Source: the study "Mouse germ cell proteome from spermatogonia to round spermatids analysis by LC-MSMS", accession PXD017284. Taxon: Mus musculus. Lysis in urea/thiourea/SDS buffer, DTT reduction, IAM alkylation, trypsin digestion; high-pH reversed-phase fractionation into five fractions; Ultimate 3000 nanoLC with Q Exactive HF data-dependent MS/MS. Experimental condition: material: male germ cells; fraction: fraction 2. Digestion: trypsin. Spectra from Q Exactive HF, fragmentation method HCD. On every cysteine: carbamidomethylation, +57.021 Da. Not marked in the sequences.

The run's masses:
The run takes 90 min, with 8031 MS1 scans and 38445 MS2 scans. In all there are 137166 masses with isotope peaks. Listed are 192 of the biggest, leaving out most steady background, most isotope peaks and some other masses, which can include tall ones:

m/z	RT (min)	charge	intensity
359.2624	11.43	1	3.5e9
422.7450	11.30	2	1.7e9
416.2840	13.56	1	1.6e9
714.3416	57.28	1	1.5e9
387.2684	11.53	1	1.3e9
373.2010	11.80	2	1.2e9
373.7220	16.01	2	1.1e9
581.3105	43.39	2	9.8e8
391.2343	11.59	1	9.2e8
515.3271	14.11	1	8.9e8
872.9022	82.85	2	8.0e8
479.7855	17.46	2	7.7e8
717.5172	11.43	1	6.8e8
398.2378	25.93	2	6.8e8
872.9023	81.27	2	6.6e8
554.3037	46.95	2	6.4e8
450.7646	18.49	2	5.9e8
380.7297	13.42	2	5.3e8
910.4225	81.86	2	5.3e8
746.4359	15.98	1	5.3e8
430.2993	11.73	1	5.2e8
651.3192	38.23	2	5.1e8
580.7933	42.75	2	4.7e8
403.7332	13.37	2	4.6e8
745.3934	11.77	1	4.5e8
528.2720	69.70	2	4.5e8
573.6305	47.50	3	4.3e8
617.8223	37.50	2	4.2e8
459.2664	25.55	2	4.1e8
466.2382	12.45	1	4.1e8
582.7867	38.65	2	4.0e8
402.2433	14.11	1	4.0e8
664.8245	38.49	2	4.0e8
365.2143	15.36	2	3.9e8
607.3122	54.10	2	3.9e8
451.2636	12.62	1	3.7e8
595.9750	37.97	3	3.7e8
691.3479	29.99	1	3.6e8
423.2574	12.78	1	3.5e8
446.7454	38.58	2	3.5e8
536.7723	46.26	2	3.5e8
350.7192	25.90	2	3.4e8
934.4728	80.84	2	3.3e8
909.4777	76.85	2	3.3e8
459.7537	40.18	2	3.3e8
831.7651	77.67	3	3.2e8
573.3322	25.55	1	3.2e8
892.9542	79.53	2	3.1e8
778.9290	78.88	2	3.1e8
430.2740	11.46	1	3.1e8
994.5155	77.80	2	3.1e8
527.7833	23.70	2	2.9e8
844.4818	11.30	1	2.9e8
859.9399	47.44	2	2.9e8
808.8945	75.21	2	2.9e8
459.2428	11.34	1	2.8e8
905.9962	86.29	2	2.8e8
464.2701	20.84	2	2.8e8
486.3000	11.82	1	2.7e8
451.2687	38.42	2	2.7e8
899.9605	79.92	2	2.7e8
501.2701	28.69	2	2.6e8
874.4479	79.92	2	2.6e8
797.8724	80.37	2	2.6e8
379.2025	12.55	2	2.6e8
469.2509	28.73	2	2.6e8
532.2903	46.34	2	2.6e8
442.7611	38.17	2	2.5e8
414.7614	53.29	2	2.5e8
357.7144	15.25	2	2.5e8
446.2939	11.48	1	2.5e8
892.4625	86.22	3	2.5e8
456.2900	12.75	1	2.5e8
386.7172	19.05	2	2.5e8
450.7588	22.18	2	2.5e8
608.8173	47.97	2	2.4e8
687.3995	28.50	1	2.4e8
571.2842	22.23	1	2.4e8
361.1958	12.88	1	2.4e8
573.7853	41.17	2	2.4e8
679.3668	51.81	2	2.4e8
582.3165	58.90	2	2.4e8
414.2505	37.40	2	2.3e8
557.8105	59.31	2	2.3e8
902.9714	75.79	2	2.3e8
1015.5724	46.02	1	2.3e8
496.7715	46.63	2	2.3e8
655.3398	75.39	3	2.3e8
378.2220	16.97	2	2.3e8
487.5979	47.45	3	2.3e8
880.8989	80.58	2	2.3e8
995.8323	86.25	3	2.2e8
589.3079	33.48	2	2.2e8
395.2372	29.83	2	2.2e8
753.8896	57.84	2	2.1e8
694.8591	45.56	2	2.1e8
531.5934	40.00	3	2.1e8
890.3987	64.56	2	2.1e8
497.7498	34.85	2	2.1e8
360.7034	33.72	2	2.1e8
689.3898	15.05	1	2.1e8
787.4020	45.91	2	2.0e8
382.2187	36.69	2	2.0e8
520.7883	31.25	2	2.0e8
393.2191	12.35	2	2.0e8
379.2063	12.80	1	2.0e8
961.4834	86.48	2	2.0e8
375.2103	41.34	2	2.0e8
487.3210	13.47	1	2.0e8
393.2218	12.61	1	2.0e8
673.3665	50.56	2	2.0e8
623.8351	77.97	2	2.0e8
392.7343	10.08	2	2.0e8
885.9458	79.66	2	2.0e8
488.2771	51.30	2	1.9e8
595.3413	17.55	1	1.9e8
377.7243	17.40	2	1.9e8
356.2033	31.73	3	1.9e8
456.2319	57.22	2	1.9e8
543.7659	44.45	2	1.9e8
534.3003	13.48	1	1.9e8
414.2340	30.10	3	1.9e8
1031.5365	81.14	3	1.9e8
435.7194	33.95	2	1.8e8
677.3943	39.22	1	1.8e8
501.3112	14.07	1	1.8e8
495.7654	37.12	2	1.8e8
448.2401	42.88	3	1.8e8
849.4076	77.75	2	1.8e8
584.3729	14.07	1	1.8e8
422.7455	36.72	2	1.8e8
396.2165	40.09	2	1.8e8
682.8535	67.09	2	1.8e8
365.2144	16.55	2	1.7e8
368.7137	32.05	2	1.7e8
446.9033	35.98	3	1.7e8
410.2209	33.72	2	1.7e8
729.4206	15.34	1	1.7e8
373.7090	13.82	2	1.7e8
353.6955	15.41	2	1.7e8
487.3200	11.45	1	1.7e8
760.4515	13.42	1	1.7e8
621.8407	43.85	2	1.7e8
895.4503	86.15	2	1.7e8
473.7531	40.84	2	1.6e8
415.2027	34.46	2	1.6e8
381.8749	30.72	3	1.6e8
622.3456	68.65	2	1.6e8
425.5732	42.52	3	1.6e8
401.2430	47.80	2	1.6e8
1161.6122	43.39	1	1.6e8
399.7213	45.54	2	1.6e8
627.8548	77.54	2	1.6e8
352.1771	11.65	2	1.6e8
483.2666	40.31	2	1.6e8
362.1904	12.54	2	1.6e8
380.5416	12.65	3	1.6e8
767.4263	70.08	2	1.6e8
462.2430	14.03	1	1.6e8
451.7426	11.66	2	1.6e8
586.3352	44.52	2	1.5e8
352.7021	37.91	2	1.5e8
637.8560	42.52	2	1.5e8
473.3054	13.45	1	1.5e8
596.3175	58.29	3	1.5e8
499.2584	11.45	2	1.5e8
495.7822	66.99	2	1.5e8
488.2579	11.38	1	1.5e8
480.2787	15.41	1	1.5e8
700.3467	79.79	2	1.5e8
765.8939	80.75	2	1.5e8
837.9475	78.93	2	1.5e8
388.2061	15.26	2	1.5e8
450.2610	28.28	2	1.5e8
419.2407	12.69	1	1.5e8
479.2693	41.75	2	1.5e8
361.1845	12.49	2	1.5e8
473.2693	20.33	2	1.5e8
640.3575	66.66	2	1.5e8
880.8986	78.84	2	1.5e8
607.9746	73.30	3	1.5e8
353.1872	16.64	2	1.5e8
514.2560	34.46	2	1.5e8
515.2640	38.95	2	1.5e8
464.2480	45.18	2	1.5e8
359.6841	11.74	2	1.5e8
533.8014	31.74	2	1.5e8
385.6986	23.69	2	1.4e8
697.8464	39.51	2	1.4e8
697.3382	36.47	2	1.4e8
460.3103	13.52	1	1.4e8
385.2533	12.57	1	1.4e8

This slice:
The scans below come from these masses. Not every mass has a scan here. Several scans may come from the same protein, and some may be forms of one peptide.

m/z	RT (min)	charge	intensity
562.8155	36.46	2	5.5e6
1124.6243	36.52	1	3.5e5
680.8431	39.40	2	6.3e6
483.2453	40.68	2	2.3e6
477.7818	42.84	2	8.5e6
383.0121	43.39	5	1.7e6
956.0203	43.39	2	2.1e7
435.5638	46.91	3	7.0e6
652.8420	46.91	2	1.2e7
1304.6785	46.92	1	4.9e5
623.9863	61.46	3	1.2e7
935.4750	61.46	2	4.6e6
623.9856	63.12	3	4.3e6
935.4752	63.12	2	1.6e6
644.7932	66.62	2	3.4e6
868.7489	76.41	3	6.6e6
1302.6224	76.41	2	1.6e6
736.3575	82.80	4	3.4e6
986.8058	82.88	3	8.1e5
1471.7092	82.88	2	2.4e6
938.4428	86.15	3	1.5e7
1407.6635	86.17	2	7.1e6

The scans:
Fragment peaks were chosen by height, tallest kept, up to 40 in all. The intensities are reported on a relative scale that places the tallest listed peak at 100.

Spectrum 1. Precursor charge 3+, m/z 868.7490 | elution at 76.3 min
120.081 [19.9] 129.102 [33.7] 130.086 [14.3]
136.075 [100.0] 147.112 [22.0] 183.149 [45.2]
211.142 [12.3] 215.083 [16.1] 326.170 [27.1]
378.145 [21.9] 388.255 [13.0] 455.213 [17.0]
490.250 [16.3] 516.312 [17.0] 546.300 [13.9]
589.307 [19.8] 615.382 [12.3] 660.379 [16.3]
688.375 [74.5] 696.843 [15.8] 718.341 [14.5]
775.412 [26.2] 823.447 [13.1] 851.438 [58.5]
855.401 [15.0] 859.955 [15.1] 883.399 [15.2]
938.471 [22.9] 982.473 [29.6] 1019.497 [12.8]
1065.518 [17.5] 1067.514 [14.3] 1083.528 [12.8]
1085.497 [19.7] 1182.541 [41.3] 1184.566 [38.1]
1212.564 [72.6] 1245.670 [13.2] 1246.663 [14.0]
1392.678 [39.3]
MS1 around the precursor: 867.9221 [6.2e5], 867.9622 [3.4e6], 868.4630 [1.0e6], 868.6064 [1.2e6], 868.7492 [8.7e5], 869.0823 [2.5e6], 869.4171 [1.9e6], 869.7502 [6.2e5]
Assignments:
ion	m/z
y1 +K	147.112
y3 +QL	388.255
y4 +Q	516.312
y5 +V	615.382
y6 +C	775.412
y7 +Y	938.471
y8 +E	1067.514
y9 +D	1182.541
y11 +PI	1392.678
y11^2	696.843
b5	589.307
b6 +V	688.375
b7 +Y	851.438
b8 +M	982.473
b9 +T	1083.528
b10 +E	1212.564
y1-H2O	129.102
y1-NH3	130.086
b9-H2O	1065.518
a6	660.379
a7	823.447
a10	1184.566
int. PI-CO	183.149
int. PI	211.142
int. PID	326.170
int. EPID	455.213
Imm-F	120.081
Imm-Y	136.075
Peptide: RGFEVVYMTEPIDEYCVQQLK
Confidence in the match: 0.99
From: Heat shock protein HSP 90-beta (Hsp90ab1, P11499)

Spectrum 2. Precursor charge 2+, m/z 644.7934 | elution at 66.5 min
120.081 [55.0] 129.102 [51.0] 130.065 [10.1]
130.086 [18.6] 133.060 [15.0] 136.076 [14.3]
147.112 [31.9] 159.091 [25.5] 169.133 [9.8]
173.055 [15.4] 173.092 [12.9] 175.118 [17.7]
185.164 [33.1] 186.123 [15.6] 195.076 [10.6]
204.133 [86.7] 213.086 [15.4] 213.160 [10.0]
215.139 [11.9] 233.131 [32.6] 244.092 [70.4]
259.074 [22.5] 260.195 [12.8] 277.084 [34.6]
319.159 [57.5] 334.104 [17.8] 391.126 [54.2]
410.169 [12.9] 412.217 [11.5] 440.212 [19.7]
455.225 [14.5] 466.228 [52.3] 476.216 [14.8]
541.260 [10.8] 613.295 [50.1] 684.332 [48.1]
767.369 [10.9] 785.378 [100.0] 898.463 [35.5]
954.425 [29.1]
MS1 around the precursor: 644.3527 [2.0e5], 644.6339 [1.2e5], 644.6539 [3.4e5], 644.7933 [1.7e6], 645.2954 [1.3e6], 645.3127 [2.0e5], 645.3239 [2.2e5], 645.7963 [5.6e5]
Assignments:
ion	m/z
y1 +K	147.112
y2 +G	204.133
y3 +D	319.159
y4 +F	466.228
y5 +F	613.295
y6 +A	684.332
y7 +T	785.378
y8 +I	898.463
b3 +GGE	244.092
b4 +M(+15.99)	391.126
y1-H2O	129.102
y1-NH3	130.086
y2-H2O	186.123
y7-H2O	767.369
b5-CH4SO	440.212
b6-CH4SO	541.260
int. DG	173.055
int. TA	173.092
int. IT	215.139
int. EM(+15.99)-H2O	259.074
int. EM(+15.99)	277.084
int. GEM(+15.99)	334.104
int. FFD	410.169
Imm-F	120.081
Peptide: GGEM(+15.99)ITAFFDGK
Confidence in the match: 0.99
From: Scm polycomb group protein like 2 (Scml2, B1AVB2)

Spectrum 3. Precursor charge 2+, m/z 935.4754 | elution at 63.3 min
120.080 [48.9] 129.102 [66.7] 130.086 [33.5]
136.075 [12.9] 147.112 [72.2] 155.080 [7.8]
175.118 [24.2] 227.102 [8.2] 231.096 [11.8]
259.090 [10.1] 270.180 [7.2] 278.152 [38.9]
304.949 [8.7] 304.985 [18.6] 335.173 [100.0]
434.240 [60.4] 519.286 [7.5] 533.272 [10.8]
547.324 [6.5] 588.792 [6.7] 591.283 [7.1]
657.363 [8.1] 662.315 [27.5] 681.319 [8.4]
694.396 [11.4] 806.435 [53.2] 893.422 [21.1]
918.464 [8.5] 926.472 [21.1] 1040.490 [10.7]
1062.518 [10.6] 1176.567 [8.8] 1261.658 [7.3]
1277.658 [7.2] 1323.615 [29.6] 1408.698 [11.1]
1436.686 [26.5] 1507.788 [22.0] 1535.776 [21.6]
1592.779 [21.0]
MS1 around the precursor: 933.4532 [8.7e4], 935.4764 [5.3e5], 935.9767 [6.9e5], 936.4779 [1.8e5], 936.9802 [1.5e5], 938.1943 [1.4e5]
Assignments:
ion	m/z
y1 +K	147.112
y2 +M	278.152
y3 +G	335.173
y4 +V	434.240
y5 +I	547.324
y6 +F	694.396
y11	1261.658
y14^2 +PPR	806.435
b2 +EE	259.090
b9	1062.518
b10 +N	1176.567
b10^2	588.792
b11 +F	1323.615
b11^2	662.315
b12 +I	1436.686
b13 +V	1535.776
b14 +G	1592.779
y1-H2O	129.102
y1-NH3	130.086
b5-H2O	591.283
a2	231.096
a13	1507.788
parent-H2O^2	926.472
int. EP	227.102
int. IVG	270.180
Imm-F	120.080
Peptide: EEPPRPLQN(+0.98)NFIVGMK
Confidence in the match: 0.90
Runners-up: EEPPRPLQNN(+0.98)FIVGMK [0.05]
The doubt is over which residue is modified.
From: Scm polycomb group protein like 2 (Scml2, B1AVB2)

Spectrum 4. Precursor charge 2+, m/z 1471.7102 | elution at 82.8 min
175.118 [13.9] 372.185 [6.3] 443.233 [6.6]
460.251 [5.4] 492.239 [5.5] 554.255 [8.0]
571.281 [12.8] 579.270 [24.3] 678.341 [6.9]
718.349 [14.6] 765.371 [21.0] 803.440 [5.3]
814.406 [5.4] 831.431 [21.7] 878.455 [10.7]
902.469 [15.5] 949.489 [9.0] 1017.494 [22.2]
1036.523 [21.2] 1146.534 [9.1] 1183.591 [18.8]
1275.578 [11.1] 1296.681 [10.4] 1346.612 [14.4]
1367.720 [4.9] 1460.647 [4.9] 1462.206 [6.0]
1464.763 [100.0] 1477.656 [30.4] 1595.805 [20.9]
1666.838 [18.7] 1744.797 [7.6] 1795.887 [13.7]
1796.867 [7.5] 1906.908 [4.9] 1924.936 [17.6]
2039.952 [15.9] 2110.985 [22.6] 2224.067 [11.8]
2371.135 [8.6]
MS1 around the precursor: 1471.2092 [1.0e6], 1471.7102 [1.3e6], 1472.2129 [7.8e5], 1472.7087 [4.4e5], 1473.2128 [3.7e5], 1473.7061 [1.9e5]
Assignments:
ion	m/z
y1 +R	175.118
y4 +STE	492.239
y5 +S	579.270
y6 +V	678.341
y7 +S	765.371
y8 +L	878.455
y9 +A	949.489
y10 +S	1036.523
y11 +F	1183.591
y12 +L	1296.681
y13 +A	1367.720
y14 +P	1464.763
y15 +M	1595.805
y16 +A	1666.838
y17 +E	1795.887
y18 +E	1924.936
y19 +D	2039.952
y20 +A	2110.985
y21 +L	2224.067
y22 +F	2371.135
b3 +KDQ	372.185
b5 +AQ	571.281
b6 +F	718.349
b7 +L	831.431
b8 +A	902.469
b9 +D	1017.494
b10 +E	1146.534
b11 +E	1275.578
b12 +A	1346.612
b13 +M	1477.656
y18-H2O	1906.908
b5-NH3	554.255
b7-NH3	814.406
a7	803.440
parent-H2O^2	1462.206
int. AQFL	460.251
Peptide: KDQAQFLADEEAMPALFSALSVSSTER selected as M+1
Confidence in the match: 0.99
From: Scm polycomb group protein like 2 (Scml2, B1AVB2)

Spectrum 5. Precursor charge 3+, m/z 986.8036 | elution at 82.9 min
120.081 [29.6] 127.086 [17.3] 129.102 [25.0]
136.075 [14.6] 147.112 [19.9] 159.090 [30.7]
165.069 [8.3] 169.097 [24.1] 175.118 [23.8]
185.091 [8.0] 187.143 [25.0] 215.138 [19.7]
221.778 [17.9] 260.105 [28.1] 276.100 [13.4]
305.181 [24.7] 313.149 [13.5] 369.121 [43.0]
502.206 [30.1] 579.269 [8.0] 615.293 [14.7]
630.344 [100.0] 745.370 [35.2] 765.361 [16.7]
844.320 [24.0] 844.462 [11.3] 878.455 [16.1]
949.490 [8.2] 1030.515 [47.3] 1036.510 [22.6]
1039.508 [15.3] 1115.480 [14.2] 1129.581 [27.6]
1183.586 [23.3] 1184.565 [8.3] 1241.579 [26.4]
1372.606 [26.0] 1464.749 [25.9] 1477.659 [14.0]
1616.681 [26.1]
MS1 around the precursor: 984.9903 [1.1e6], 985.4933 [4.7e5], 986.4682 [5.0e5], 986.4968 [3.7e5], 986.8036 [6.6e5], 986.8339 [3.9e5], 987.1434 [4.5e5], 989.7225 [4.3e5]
Assignments:
ion	m/z
y1 +R	175.118
y5	579.269
y7 +SV	765.361
y8 +L	878.455
y9 +A	949.490
y10 +S	1036.510
y11 +F	1183.586
y14 +PAL	1464.749
Imm-F	120.081
Peptide: KDQAQFLADEEAM(+15.99)PALFSALSVSSTER selected as M+1
Confidence in the match: 0.70
Runners-up: KDQAQ(+0.98)FLADEEAM(+15.99)PALFSALSVSSTER [0.10]; KDQ(+0.98)AQFLADEEAM(+15.99)PALFSALSVSSTER [0.05]
The extra dalton could be deamidation or an isotope peak.
From: Scm polycomb group protein like 2 (Scml2, B1AVB2)

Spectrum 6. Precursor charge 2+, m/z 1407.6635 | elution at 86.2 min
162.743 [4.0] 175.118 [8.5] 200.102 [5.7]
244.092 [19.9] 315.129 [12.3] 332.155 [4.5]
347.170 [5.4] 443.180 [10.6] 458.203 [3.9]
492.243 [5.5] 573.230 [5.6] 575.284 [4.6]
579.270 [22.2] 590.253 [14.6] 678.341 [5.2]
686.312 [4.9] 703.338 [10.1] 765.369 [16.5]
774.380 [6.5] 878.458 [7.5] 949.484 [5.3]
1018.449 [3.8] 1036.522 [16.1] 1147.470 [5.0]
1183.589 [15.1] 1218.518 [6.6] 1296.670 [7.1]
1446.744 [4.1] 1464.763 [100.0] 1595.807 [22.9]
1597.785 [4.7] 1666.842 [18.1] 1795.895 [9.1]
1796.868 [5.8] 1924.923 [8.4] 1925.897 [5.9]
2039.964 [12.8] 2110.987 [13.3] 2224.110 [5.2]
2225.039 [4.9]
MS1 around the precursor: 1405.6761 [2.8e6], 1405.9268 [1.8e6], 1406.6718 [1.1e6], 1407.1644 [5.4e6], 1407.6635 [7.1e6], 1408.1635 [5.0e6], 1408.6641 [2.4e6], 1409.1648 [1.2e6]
Assignments:
ion	m/z
y1 +R	175.118
y4 +STE	492.243
y5 +S	579.270
y6 +V	678.341
y7 +S	765.369
y8 +L	878.458
y9 +A	949.484
y10 +S	1036.522
y11 +F	1183.589
y12 +L	1296.670
y14 +PA	1464.763
y15 +M	1595.807
y16 +A	1666.842
y17 +E	1795.895
y18 +E	1924.923
y19 +D	2039.964
y20 +A	2110.987
b2 +DQ	244.092
b3 +A	315.129
b4 +Q	443.180
b5 +F	590.253
b6 +L	703.338
b7 +A	774.380
b9 +DE	1018.449
b10 +E	1147.470
b11 +A	1218.518
y14-H2O	1446.744
b5-NH3	573.230
b6-NH3	686.312
int. QA	200.102
int. AQF	347.170
Peptide: DQAQFLADEEAMPALFSALSVSSTER selected as M+1
Confidence in the match: 0.99
From: Scm polycomb group protein like 2 (Scml2, B1AVB2)

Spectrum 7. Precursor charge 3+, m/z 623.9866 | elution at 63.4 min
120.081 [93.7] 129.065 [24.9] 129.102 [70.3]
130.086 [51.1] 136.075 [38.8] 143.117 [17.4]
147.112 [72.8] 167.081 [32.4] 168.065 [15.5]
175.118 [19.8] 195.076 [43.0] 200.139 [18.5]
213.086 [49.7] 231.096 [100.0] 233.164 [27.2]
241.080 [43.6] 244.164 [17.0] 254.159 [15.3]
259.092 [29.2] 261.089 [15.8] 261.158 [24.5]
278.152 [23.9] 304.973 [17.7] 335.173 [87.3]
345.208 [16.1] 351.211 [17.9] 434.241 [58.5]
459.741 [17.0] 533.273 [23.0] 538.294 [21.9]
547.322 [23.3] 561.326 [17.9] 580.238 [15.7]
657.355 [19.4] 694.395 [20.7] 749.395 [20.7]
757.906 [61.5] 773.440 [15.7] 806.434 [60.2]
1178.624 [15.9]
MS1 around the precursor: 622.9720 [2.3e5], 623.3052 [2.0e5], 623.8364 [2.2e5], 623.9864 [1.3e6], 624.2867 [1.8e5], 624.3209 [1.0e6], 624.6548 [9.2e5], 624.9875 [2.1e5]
The same neutral mass as scan 3, in a different charge state and at about the same time. The peaks in common include scan 3's b2, y1, y2, y3, y4, y5, y6 and y14^2.
Assignments:
ion	m/z
y1 +K	147.112
y2 +M	278.152
y3 +G	335.173
y4 +V	434.241
y5 +I	547.322
y6 +F	694.395
y13^2	757.906
y14^2 +P	806.434
b2 +EE	259.092
y1-H2O	129.102
y1-NH3	130.086
y13-NH3^2	749.395
b2-H2O	241.080
a2	231.096
int. FI-CO	233.164
int. PR	254.159
int. FI	261.158
int. PPR	351.211
Imm-F	120.081
Peptide: EEPPRPLQN(+0.98)NFIVGMK
Confidence in the match: 0.50
Runners-up: EEPPRPLQNN(+0.98)FIVGMK [0.40]
The doubt is over which residue is modified.
From: Scm polycomb group protein like 2 (Scml2, B1AVB2)

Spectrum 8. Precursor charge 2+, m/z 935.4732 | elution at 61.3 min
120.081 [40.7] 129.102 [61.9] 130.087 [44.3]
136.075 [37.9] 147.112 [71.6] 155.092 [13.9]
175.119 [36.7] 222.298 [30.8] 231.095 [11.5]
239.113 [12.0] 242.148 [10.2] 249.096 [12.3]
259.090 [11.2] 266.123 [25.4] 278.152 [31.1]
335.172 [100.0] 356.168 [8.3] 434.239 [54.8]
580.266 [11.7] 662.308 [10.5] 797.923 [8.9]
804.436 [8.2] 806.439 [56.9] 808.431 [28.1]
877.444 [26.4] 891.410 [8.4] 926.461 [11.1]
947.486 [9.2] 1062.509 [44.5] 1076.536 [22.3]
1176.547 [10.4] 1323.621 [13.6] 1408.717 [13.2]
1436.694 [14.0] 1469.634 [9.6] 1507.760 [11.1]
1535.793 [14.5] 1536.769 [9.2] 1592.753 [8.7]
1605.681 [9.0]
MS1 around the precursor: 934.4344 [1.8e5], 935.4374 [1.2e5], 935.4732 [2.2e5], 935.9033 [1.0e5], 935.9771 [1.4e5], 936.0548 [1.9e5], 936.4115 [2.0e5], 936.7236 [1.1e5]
The same precursor as scan 3, but 2 min earlier. Recurring here: scan 3's b11^2, b12, b13, y1, y2, y3, y4 and y14^2.
Assignments:
ion	m/z
y1 +K	147.112
y2 +M	278.152
y3 +G	335.172
y4 +V	434.239
y7 +NFI	808.431
y14^2	806.439
b2 +EE	259.090
b8	947.486
b9 +N(+0.98)	1062.509
b10 +N	1176.547
b11 +F	1323.621
b11^2	662.308
b12 +I	1436.694
b13 +V	1535.793
y1-H2O	129.102
y1-NH3	130.087
y14-NH3^2	797.923
b10-NH3^2	580.266
a2	231.095
a12	1408.717
parent-H2O^2	926.461
int. LQ	242.148
Imm-F	120.081
Peptide: EEPPRPLQN(+0.98)NFIVGMK
Confidence in the match: 0.99
From: Scm polycomb group protein like 2 (Scml2, B1AVB2)

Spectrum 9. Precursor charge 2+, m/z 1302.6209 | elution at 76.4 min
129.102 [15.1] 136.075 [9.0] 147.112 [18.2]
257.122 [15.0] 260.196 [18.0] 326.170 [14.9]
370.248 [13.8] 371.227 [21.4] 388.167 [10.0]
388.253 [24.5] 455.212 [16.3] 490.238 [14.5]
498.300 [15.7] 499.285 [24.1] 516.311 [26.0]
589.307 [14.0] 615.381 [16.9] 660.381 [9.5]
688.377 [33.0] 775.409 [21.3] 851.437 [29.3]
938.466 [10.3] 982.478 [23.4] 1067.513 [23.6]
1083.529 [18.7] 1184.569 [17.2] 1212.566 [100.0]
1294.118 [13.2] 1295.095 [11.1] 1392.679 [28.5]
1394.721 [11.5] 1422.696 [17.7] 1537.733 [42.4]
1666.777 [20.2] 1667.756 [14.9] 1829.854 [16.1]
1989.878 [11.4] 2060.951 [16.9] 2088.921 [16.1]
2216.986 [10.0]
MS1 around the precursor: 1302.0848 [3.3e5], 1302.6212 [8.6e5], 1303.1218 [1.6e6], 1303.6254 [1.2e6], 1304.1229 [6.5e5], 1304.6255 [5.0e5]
Same neutral mass as scan 1, in a different charge state and at about the same time. Shared peaks include that scan's y1, y3, y4, y5, y6, y7, y8 and y11.
Assignments:
ion	m/z
y1 +K	147.112
y2 +L	260.196
y3 +Q	388.253
y4 +Q	516.311
y5 +V	615.381
y6 +C	775.409
y7 +Y	938.466
y8 +E	1067.513
y11 +PID	1392.679
b4	490.238
b5 +V	589.307
b6 +V	688.377
b7 +Y	851.437
b8 +M	982.478
b9 +T	1083.529
b10 +E	1212.566
b12 +PI	1422.696
b13 +D	1537.733
b14 +E	1666.777
b15 +Y	1829.854
b16 +C	1989.878
b17 +V	2088.921
b18 +Q	2216.986
y1-H2O	129.102
y3-NH3	371.227
y4-H2O	498.300
y4-NH3	499.285
a6	660.381
a10	1184.569
parent-NH3^2	1294.118
int. QQ	257.122
int. PID	326.170
int. CVQ	388.167
int. EPID	455.212
Imm-Y	136.075
Peptide: RGFEVVYMTEPIDEYCVQQLK
Confidence in the match: 0.99
From: Heat shock protein HSP 90-beta (Hsp90ab1, P11499)

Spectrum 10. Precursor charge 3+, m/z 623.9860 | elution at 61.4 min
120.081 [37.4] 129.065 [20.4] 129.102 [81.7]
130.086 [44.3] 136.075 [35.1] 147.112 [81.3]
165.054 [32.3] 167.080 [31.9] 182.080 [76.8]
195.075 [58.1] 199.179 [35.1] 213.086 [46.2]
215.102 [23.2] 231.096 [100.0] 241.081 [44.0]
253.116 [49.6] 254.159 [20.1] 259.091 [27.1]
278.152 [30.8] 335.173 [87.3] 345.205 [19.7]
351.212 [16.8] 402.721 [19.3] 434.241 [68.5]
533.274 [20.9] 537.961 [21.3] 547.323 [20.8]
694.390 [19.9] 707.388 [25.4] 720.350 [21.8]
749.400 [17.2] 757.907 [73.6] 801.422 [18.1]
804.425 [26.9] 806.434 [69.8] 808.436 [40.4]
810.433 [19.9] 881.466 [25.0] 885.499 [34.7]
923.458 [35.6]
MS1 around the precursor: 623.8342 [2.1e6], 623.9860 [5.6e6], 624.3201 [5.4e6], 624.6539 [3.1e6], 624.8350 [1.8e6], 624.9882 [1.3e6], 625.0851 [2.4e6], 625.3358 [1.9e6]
Same neutral mass as scan 3, at another charge, but 2 min earlier. The peaks in common include scan 3's b2, y1, y2, y3, y4, y5, y6 and y14^2.
Assignments:
ion	m/z
y1 +K	147.112
y2 +M	278.152
y3 +G	335.173
y4 +V	434.241
y5 +I	547.323
y6 +F	694.390
y7 +N	808.436
y8 +N(+0.98)	923.458
y13^2	757.907
y14^2 +P	806.434
y14^3	537.961
b2 +EE	259.091
y1-H2O	129.102
y1-NH3	130.086
y13-NH3^2	749.400
b2-H2O	241.081
b7-H2O	801.422
a2	231.096
int. PR	254.159
int. PPR	351.212
Imm-F	120.081
Peptide: EEPPRPLQN(+0.98)NFIVGMK
Confidence in the match: 0.95
From: Scm polycomb group protein like 2 (Scml2, B1AVB2)

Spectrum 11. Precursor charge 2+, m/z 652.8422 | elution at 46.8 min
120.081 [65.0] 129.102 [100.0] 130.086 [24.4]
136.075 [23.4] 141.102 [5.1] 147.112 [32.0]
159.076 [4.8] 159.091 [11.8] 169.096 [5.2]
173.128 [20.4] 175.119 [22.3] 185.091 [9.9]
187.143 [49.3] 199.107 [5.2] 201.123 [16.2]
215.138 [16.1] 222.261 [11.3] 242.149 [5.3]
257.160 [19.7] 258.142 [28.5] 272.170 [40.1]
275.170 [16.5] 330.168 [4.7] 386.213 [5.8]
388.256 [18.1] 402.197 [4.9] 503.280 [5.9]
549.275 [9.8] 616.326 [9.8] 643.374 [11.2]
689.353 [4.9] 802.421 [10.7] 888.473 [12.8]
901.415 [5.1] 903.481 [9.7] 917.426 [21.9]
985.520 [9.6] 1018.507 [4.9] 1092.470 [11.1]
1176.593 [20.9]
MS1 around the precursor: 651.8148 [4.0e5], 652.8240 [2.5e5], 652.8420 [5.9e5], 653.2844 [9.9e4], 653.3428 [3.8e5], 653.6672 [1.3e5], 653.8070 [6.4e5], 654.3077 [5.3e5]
Assignments:
ion	m/z
y1 +K	147.112
y2 +Q	275.170
y3 +I	388.256
y4 +D	503.280
y5 +W	689.353
y7 +TL	903.481
y8 +D	1018.507
y10 +SA	1176.593
b4	402.197
b6 +TL	616.326
b7 +W	802.421
b8 +D	917.426
y1-H2O	129.102
y1-NH3	130.086
y2-H2O	257.160
y2-NH3	258.142
b2-NH3	199.107
Imm-W	159.091
Peptide: KSADTLWDIQK
Confidence in the match: 0.99
From: L-lactate dehydrogenase B chain (Ldhb, P16125)

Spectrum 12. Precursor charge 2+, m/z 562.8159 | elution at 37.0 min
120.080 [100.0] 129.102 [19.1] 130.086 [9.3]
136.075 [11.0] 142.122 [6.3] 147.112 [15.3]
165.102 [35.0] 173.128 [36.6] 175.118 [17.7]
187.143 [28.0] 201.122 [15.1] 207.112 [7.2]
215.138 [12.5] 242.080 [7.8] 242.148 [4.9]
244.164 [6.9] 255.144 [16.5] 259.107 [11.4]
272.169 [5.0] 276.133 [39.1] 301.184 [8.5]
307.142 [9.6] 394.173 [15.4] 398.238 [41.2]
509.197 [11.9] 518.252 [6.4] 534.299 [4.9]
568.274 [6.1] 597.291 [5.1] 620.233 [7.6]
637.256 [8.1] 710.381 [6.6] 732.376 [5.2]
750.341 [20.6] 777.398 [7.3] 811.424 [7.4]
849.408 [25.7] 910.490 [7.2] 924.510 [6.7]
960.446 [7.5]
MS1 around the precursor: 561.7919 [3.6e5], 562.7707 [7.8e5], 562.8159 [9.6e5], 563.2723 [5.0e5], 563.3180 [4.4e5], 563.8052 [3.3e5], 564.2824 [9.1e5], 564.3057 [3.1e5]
Assignments:
ion	m/z
y1 +K	147.112
y3 +PG	301.184
y4 +P	398.238
y9	910.490
b2 +LT	215.138
y1-H2O	129.102
y1-NH3	130.086
b7-NH3	710.381
a2	187.143
a3	244.164
Peptide: LTGDVLQPPGK
Confidence in the match: 0.90
Runners-up: SILTLSHEPK [0.10]
The fragments do not clearly separate these candidates.
From: Scm polycomb group protein like 2 (Scml2, B1AVB2)
Likely co-fragmented peptide: FQVLQDSCK (2+), giving b2 276.133, y2 307.142, y3 394.173, y4 509.197, y5 637.256, y6 750.341, y7 849.408

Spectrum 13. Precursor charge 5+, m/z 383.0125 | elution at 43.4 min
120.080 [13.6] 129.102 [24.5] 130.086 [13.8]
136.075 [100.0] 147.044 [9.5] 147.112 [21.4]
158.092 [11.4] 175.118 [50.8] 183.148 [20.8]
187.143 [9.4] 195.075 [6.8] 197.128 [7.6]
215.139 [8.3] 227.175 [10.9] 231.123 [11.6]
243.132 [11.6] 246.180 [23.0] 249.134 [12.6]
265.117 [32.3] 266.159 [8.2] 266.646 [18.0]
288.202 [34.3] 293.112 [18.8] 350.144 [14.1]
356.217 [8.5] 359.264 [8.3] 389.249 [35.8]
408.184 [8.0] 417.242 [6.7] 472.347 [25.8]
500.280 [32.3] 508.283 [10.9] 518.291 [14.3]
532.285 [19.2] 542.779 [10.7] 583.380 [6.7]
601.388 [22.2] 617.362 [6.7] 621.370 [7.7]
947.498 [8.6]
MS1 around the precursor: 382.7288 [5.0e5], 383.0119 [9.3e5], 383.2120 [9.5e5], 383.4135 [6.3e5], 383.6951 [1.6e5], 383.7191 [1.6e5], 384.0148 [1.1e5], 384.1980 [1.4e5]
Assignments:
ion	m/z
y1 +R	175.118
y2 +L	288.202
y3 +T	389.249
y4 +E	518.291
y5 +V	617.362
b2 +KH	266.159
b4 +LE	508.283
b5 +I	621.370
b8 +NPD	947.498
b9^2 +H	542.779
y1-NH3	158.092
y4-H2O	500.280
b2-NH3	249.134
int. PDH	350.144
int. LEI	356.217
Peptide: KHLEINPDHPIVETLR
Confidence in the match: 0.99
From: Heat shock protein HSP 90-beta (Hsp90ab1, P11499)

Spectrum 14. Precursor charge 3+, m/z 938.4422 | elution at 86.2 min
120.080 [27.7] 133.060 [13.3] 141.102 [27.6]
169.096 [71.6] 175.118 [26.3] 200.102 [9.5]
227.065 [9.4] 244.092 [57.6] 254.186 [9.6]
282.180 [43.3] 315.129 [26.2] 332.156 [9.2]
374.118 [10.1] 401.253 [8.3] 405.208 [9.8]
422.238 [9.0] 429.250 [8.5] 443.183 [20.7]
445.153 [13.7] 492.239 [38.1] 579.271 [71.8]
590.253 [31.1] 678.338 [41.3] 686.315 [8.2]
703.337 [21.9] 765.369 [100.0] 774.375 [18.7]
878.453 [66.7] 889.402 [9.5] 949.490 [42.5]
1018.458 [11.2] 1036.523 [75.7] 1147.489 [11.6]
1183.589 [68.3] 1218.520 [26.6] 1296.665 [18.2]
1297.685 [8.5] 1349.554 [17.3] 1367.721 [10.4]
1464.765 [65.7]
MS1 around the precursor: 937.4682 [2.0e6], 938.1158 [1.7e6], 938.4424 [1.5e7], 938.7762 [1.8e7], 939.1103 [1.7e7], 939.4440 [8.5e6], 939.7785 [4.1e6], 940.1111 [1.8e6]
Assignments:
ion	m/z
y1 +R	175.118
y3 +TE	405.208
y4 +S	492.239
y5 +S	579.271
y6 +V	678.338
y7 +S	765.369
y8 +L	878.453
y9 +A	949.490
y10 +S	1036.523
y11 +F	1183.589
y12 +L	1296.665
y13 +A	1367.721
y14 +P	1464.765
b2 +DQ	244.092
b3 +A	315.129
b4 +Q	443.183
b5 +F	590.253
b6 +L	703.337
b7 +A	774.375
b8 +D	889.402
b10 +EE	1147.489
b11 +A	1218.520
b12 +M	1349.554
b2-NH3	227.065
b6-NH3	686.315
int. PA-CO	141.102
int. PA	169.096
int. QA	200.102
int. PAL	282.180
int. DEE	374.118
int. PALF	429.250
int. ADEE	445.153
Imm-F	120.080
Peptide: DQAQFLADEEAMPALFSALSVSSTER
Confidence in the match: 0.99
From: Scm polycomb group protein like 2 (Scml2, B1AVB2)

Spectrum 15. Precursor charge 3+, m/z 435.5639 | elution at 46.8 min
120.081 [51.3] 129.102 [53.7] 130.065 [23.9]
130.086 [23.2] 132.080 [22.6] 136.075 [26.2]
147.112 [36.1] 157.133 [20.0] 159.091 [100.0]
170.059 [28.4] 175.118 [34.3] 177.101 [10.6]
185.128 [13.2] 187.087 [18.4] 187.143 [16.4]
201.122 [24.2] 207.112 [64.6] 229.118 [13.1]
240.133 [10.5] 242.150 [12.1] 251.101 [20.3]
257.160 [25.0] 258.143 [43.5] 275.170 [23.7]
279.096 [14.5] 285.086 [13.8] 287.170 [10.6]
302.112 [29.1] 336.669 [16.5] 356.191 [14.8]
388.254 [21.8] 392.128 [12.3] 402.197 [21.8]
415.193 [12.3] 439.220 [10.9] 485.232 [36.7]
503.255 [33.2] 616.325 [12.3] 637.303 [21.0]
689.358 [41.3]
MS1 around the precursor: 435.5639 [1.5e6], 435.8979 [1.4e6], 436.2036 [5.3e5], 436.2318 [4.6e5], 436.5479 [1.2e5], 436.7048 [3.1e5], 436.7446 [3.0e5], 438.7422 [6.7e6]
Same neutral mass as scan 11, at another charge and at about the same time. Shared peaks include scan 11's b4, b6, y1, y2, y3 and y5.
Assignments:
ion	m/z
y1 +K	147.112
y2 +Q	275.170
y3 +I	388.254
y5 +WD	689.358
b3 +KSA	287.170
b4 +D	402.197
b6 +TL	616.325
y1-H2O	129.102
y1-NH3	130.086
y2-H2O	257.160
y2-NH3	258.143
y5-NH3^2	336.669
b5-H2O	485.232
int. DI-CO	201.122
int. DI	229.118
int. IQ	242.150
int. WD	302.112
int. LWD	415.193
Imm-W	159.091
Peptide: KSADTLWDIQK
Confidence in the match: 0.99
From: L-lactate dehydrogenase B chain (Ldhb, P16125)

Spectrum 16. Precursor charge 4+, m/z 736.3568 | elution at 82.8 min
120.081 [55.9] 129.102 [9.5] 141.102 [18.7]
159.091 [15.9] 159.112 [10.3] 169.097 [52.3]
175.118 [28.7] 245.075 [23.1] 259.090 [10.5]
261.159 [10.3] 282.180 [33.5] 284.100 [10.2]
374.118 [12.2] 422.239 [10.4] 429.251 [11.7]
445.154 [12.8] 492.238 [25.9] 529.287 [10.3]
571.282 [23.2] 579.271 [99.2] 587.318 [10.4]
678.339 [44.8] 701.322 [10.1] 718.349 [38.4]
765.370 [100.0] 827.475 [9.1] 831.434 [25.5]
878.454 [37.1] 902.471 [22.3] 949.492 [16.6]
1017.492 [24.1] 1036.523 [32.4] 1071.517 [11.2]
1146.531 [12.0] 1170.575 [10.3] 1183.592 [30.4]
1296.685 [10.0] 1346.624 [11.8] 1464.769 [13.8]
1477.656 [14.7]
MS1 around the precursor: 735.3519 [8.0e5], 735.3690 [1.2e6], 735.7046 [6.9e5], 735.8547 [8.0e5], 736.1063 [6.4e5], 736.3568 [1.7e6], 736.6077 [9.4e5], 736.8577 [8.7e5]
Assignments:
ion	m/z
y1 +R	175.118
y4 +STE	492.238
y5 +S	579.271
y6 +V	678.339
y7 +S	765.370
y8 +L	878.454
y9 +A	949.492
y10 +S	1036.523
y11 +F	1183.592
y12 +L	1296.685
y14 +PA	1464.769
b5	571.282
b6 +F	718.349
b7 +L	831.434
b8 +A	902.471
b9 +D	1017.492
b10 +E	1146.531
b12 +EA	1346.624
b13 +M	1477.656
b6-NH3	701.322
int. PA-CO	141.102
int. PA	169.097
int. DE	245.075
int. EE	259.090
int. FL	261.159
int. PAL	282.180
int. DEE	374.118
int. PALF	429.251
int. ADEE	445.154
int. PALFSA	587.318
Imm-F	120.081
Peptide: KDQAQFLADEEAMPALFSALSVSSTER selected as M+1
Confidence in the match: 0.99
From: Scm polycomb group protein like 2 (Scml2, B1AVB2)

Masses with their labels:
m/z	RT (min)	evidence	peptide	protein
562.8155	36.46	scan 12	LTGDVLQPPGK	Scml2
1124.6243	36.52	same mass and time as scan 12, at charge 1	LTGDVLQPPGK	Scml2
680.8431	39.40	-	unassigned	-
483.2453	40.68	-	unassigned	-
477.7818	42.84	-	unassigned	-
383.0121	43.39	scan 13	KHLEINPDHPIVETLR	Hsp90ab1
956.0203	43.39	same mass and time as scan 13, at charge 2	KHLEINPDHPIVETLR	Hsp90ab1
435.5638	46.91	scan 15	KSADTLWDIQK	Ldhb
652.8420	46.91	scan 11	KSADTLWDIQK	Ldhb
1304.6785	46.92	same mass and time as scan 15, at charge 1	KSADTLWDIQK	Ldhb
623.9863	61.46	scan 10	EEPPRPLQN(+0.98)NFIVGMK	Scml2
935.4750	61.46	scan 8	EEPPRPLQN(+0.98)NFIVGMK	Scml2
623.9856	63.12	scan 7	EEPPRPLQN(+0.98)NFIVGMK (site uncertain)	Scml2
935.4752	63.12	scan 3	EEPPRPLQN(+0.98)NFIVGMK (site uncertain)	Scml2
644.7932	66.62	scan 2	GGEM(+15.99)ITAFFDGK	Scml2
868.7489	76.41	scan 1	RGFEVVYMTEPIDEYCVQQLK	Hsp90ab1
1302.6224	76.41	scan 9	RGFEVVYMTEPIDEYCVQQLK	Hsp90ab1
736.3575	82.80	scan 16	KDQAQFLADEEAMPALFSALSVSSTER selected as M+1	Scml2
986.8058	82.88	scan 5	KDQAQFLADEEAM(+15.99)PALFSALSVSSTER selected as M+1 (uncertain)	Scml2
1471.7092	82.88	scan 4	KDQAQFLADEEAMPALFSALSVSSTER selected as M+1	Scml2
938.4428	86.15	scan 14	DQAQFLADEEAMPALFSALSVSSTER	Scml2
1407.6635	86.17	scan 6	DQAQFLADEEAMPALFSALSVSSTER selected as M+1	Scml2

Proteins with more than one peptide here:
- Scans 1, 9 and 13: 2 peptides of Heat shock protein HSP 90-beta (Hsp90ab1, P11499). These scans cover residues 506-526 and 624-639 of its 724 residues.
- Scans 2, 3, 4, 5, 6, 7, 8, 10, 12, 14 and 16: 5 peptides of Scm polycomb group protein like 2 (Scml2, B1AVB2). These scans cover residues 201-216, 271-281, 515-541 and 722-733 of its 827 residues.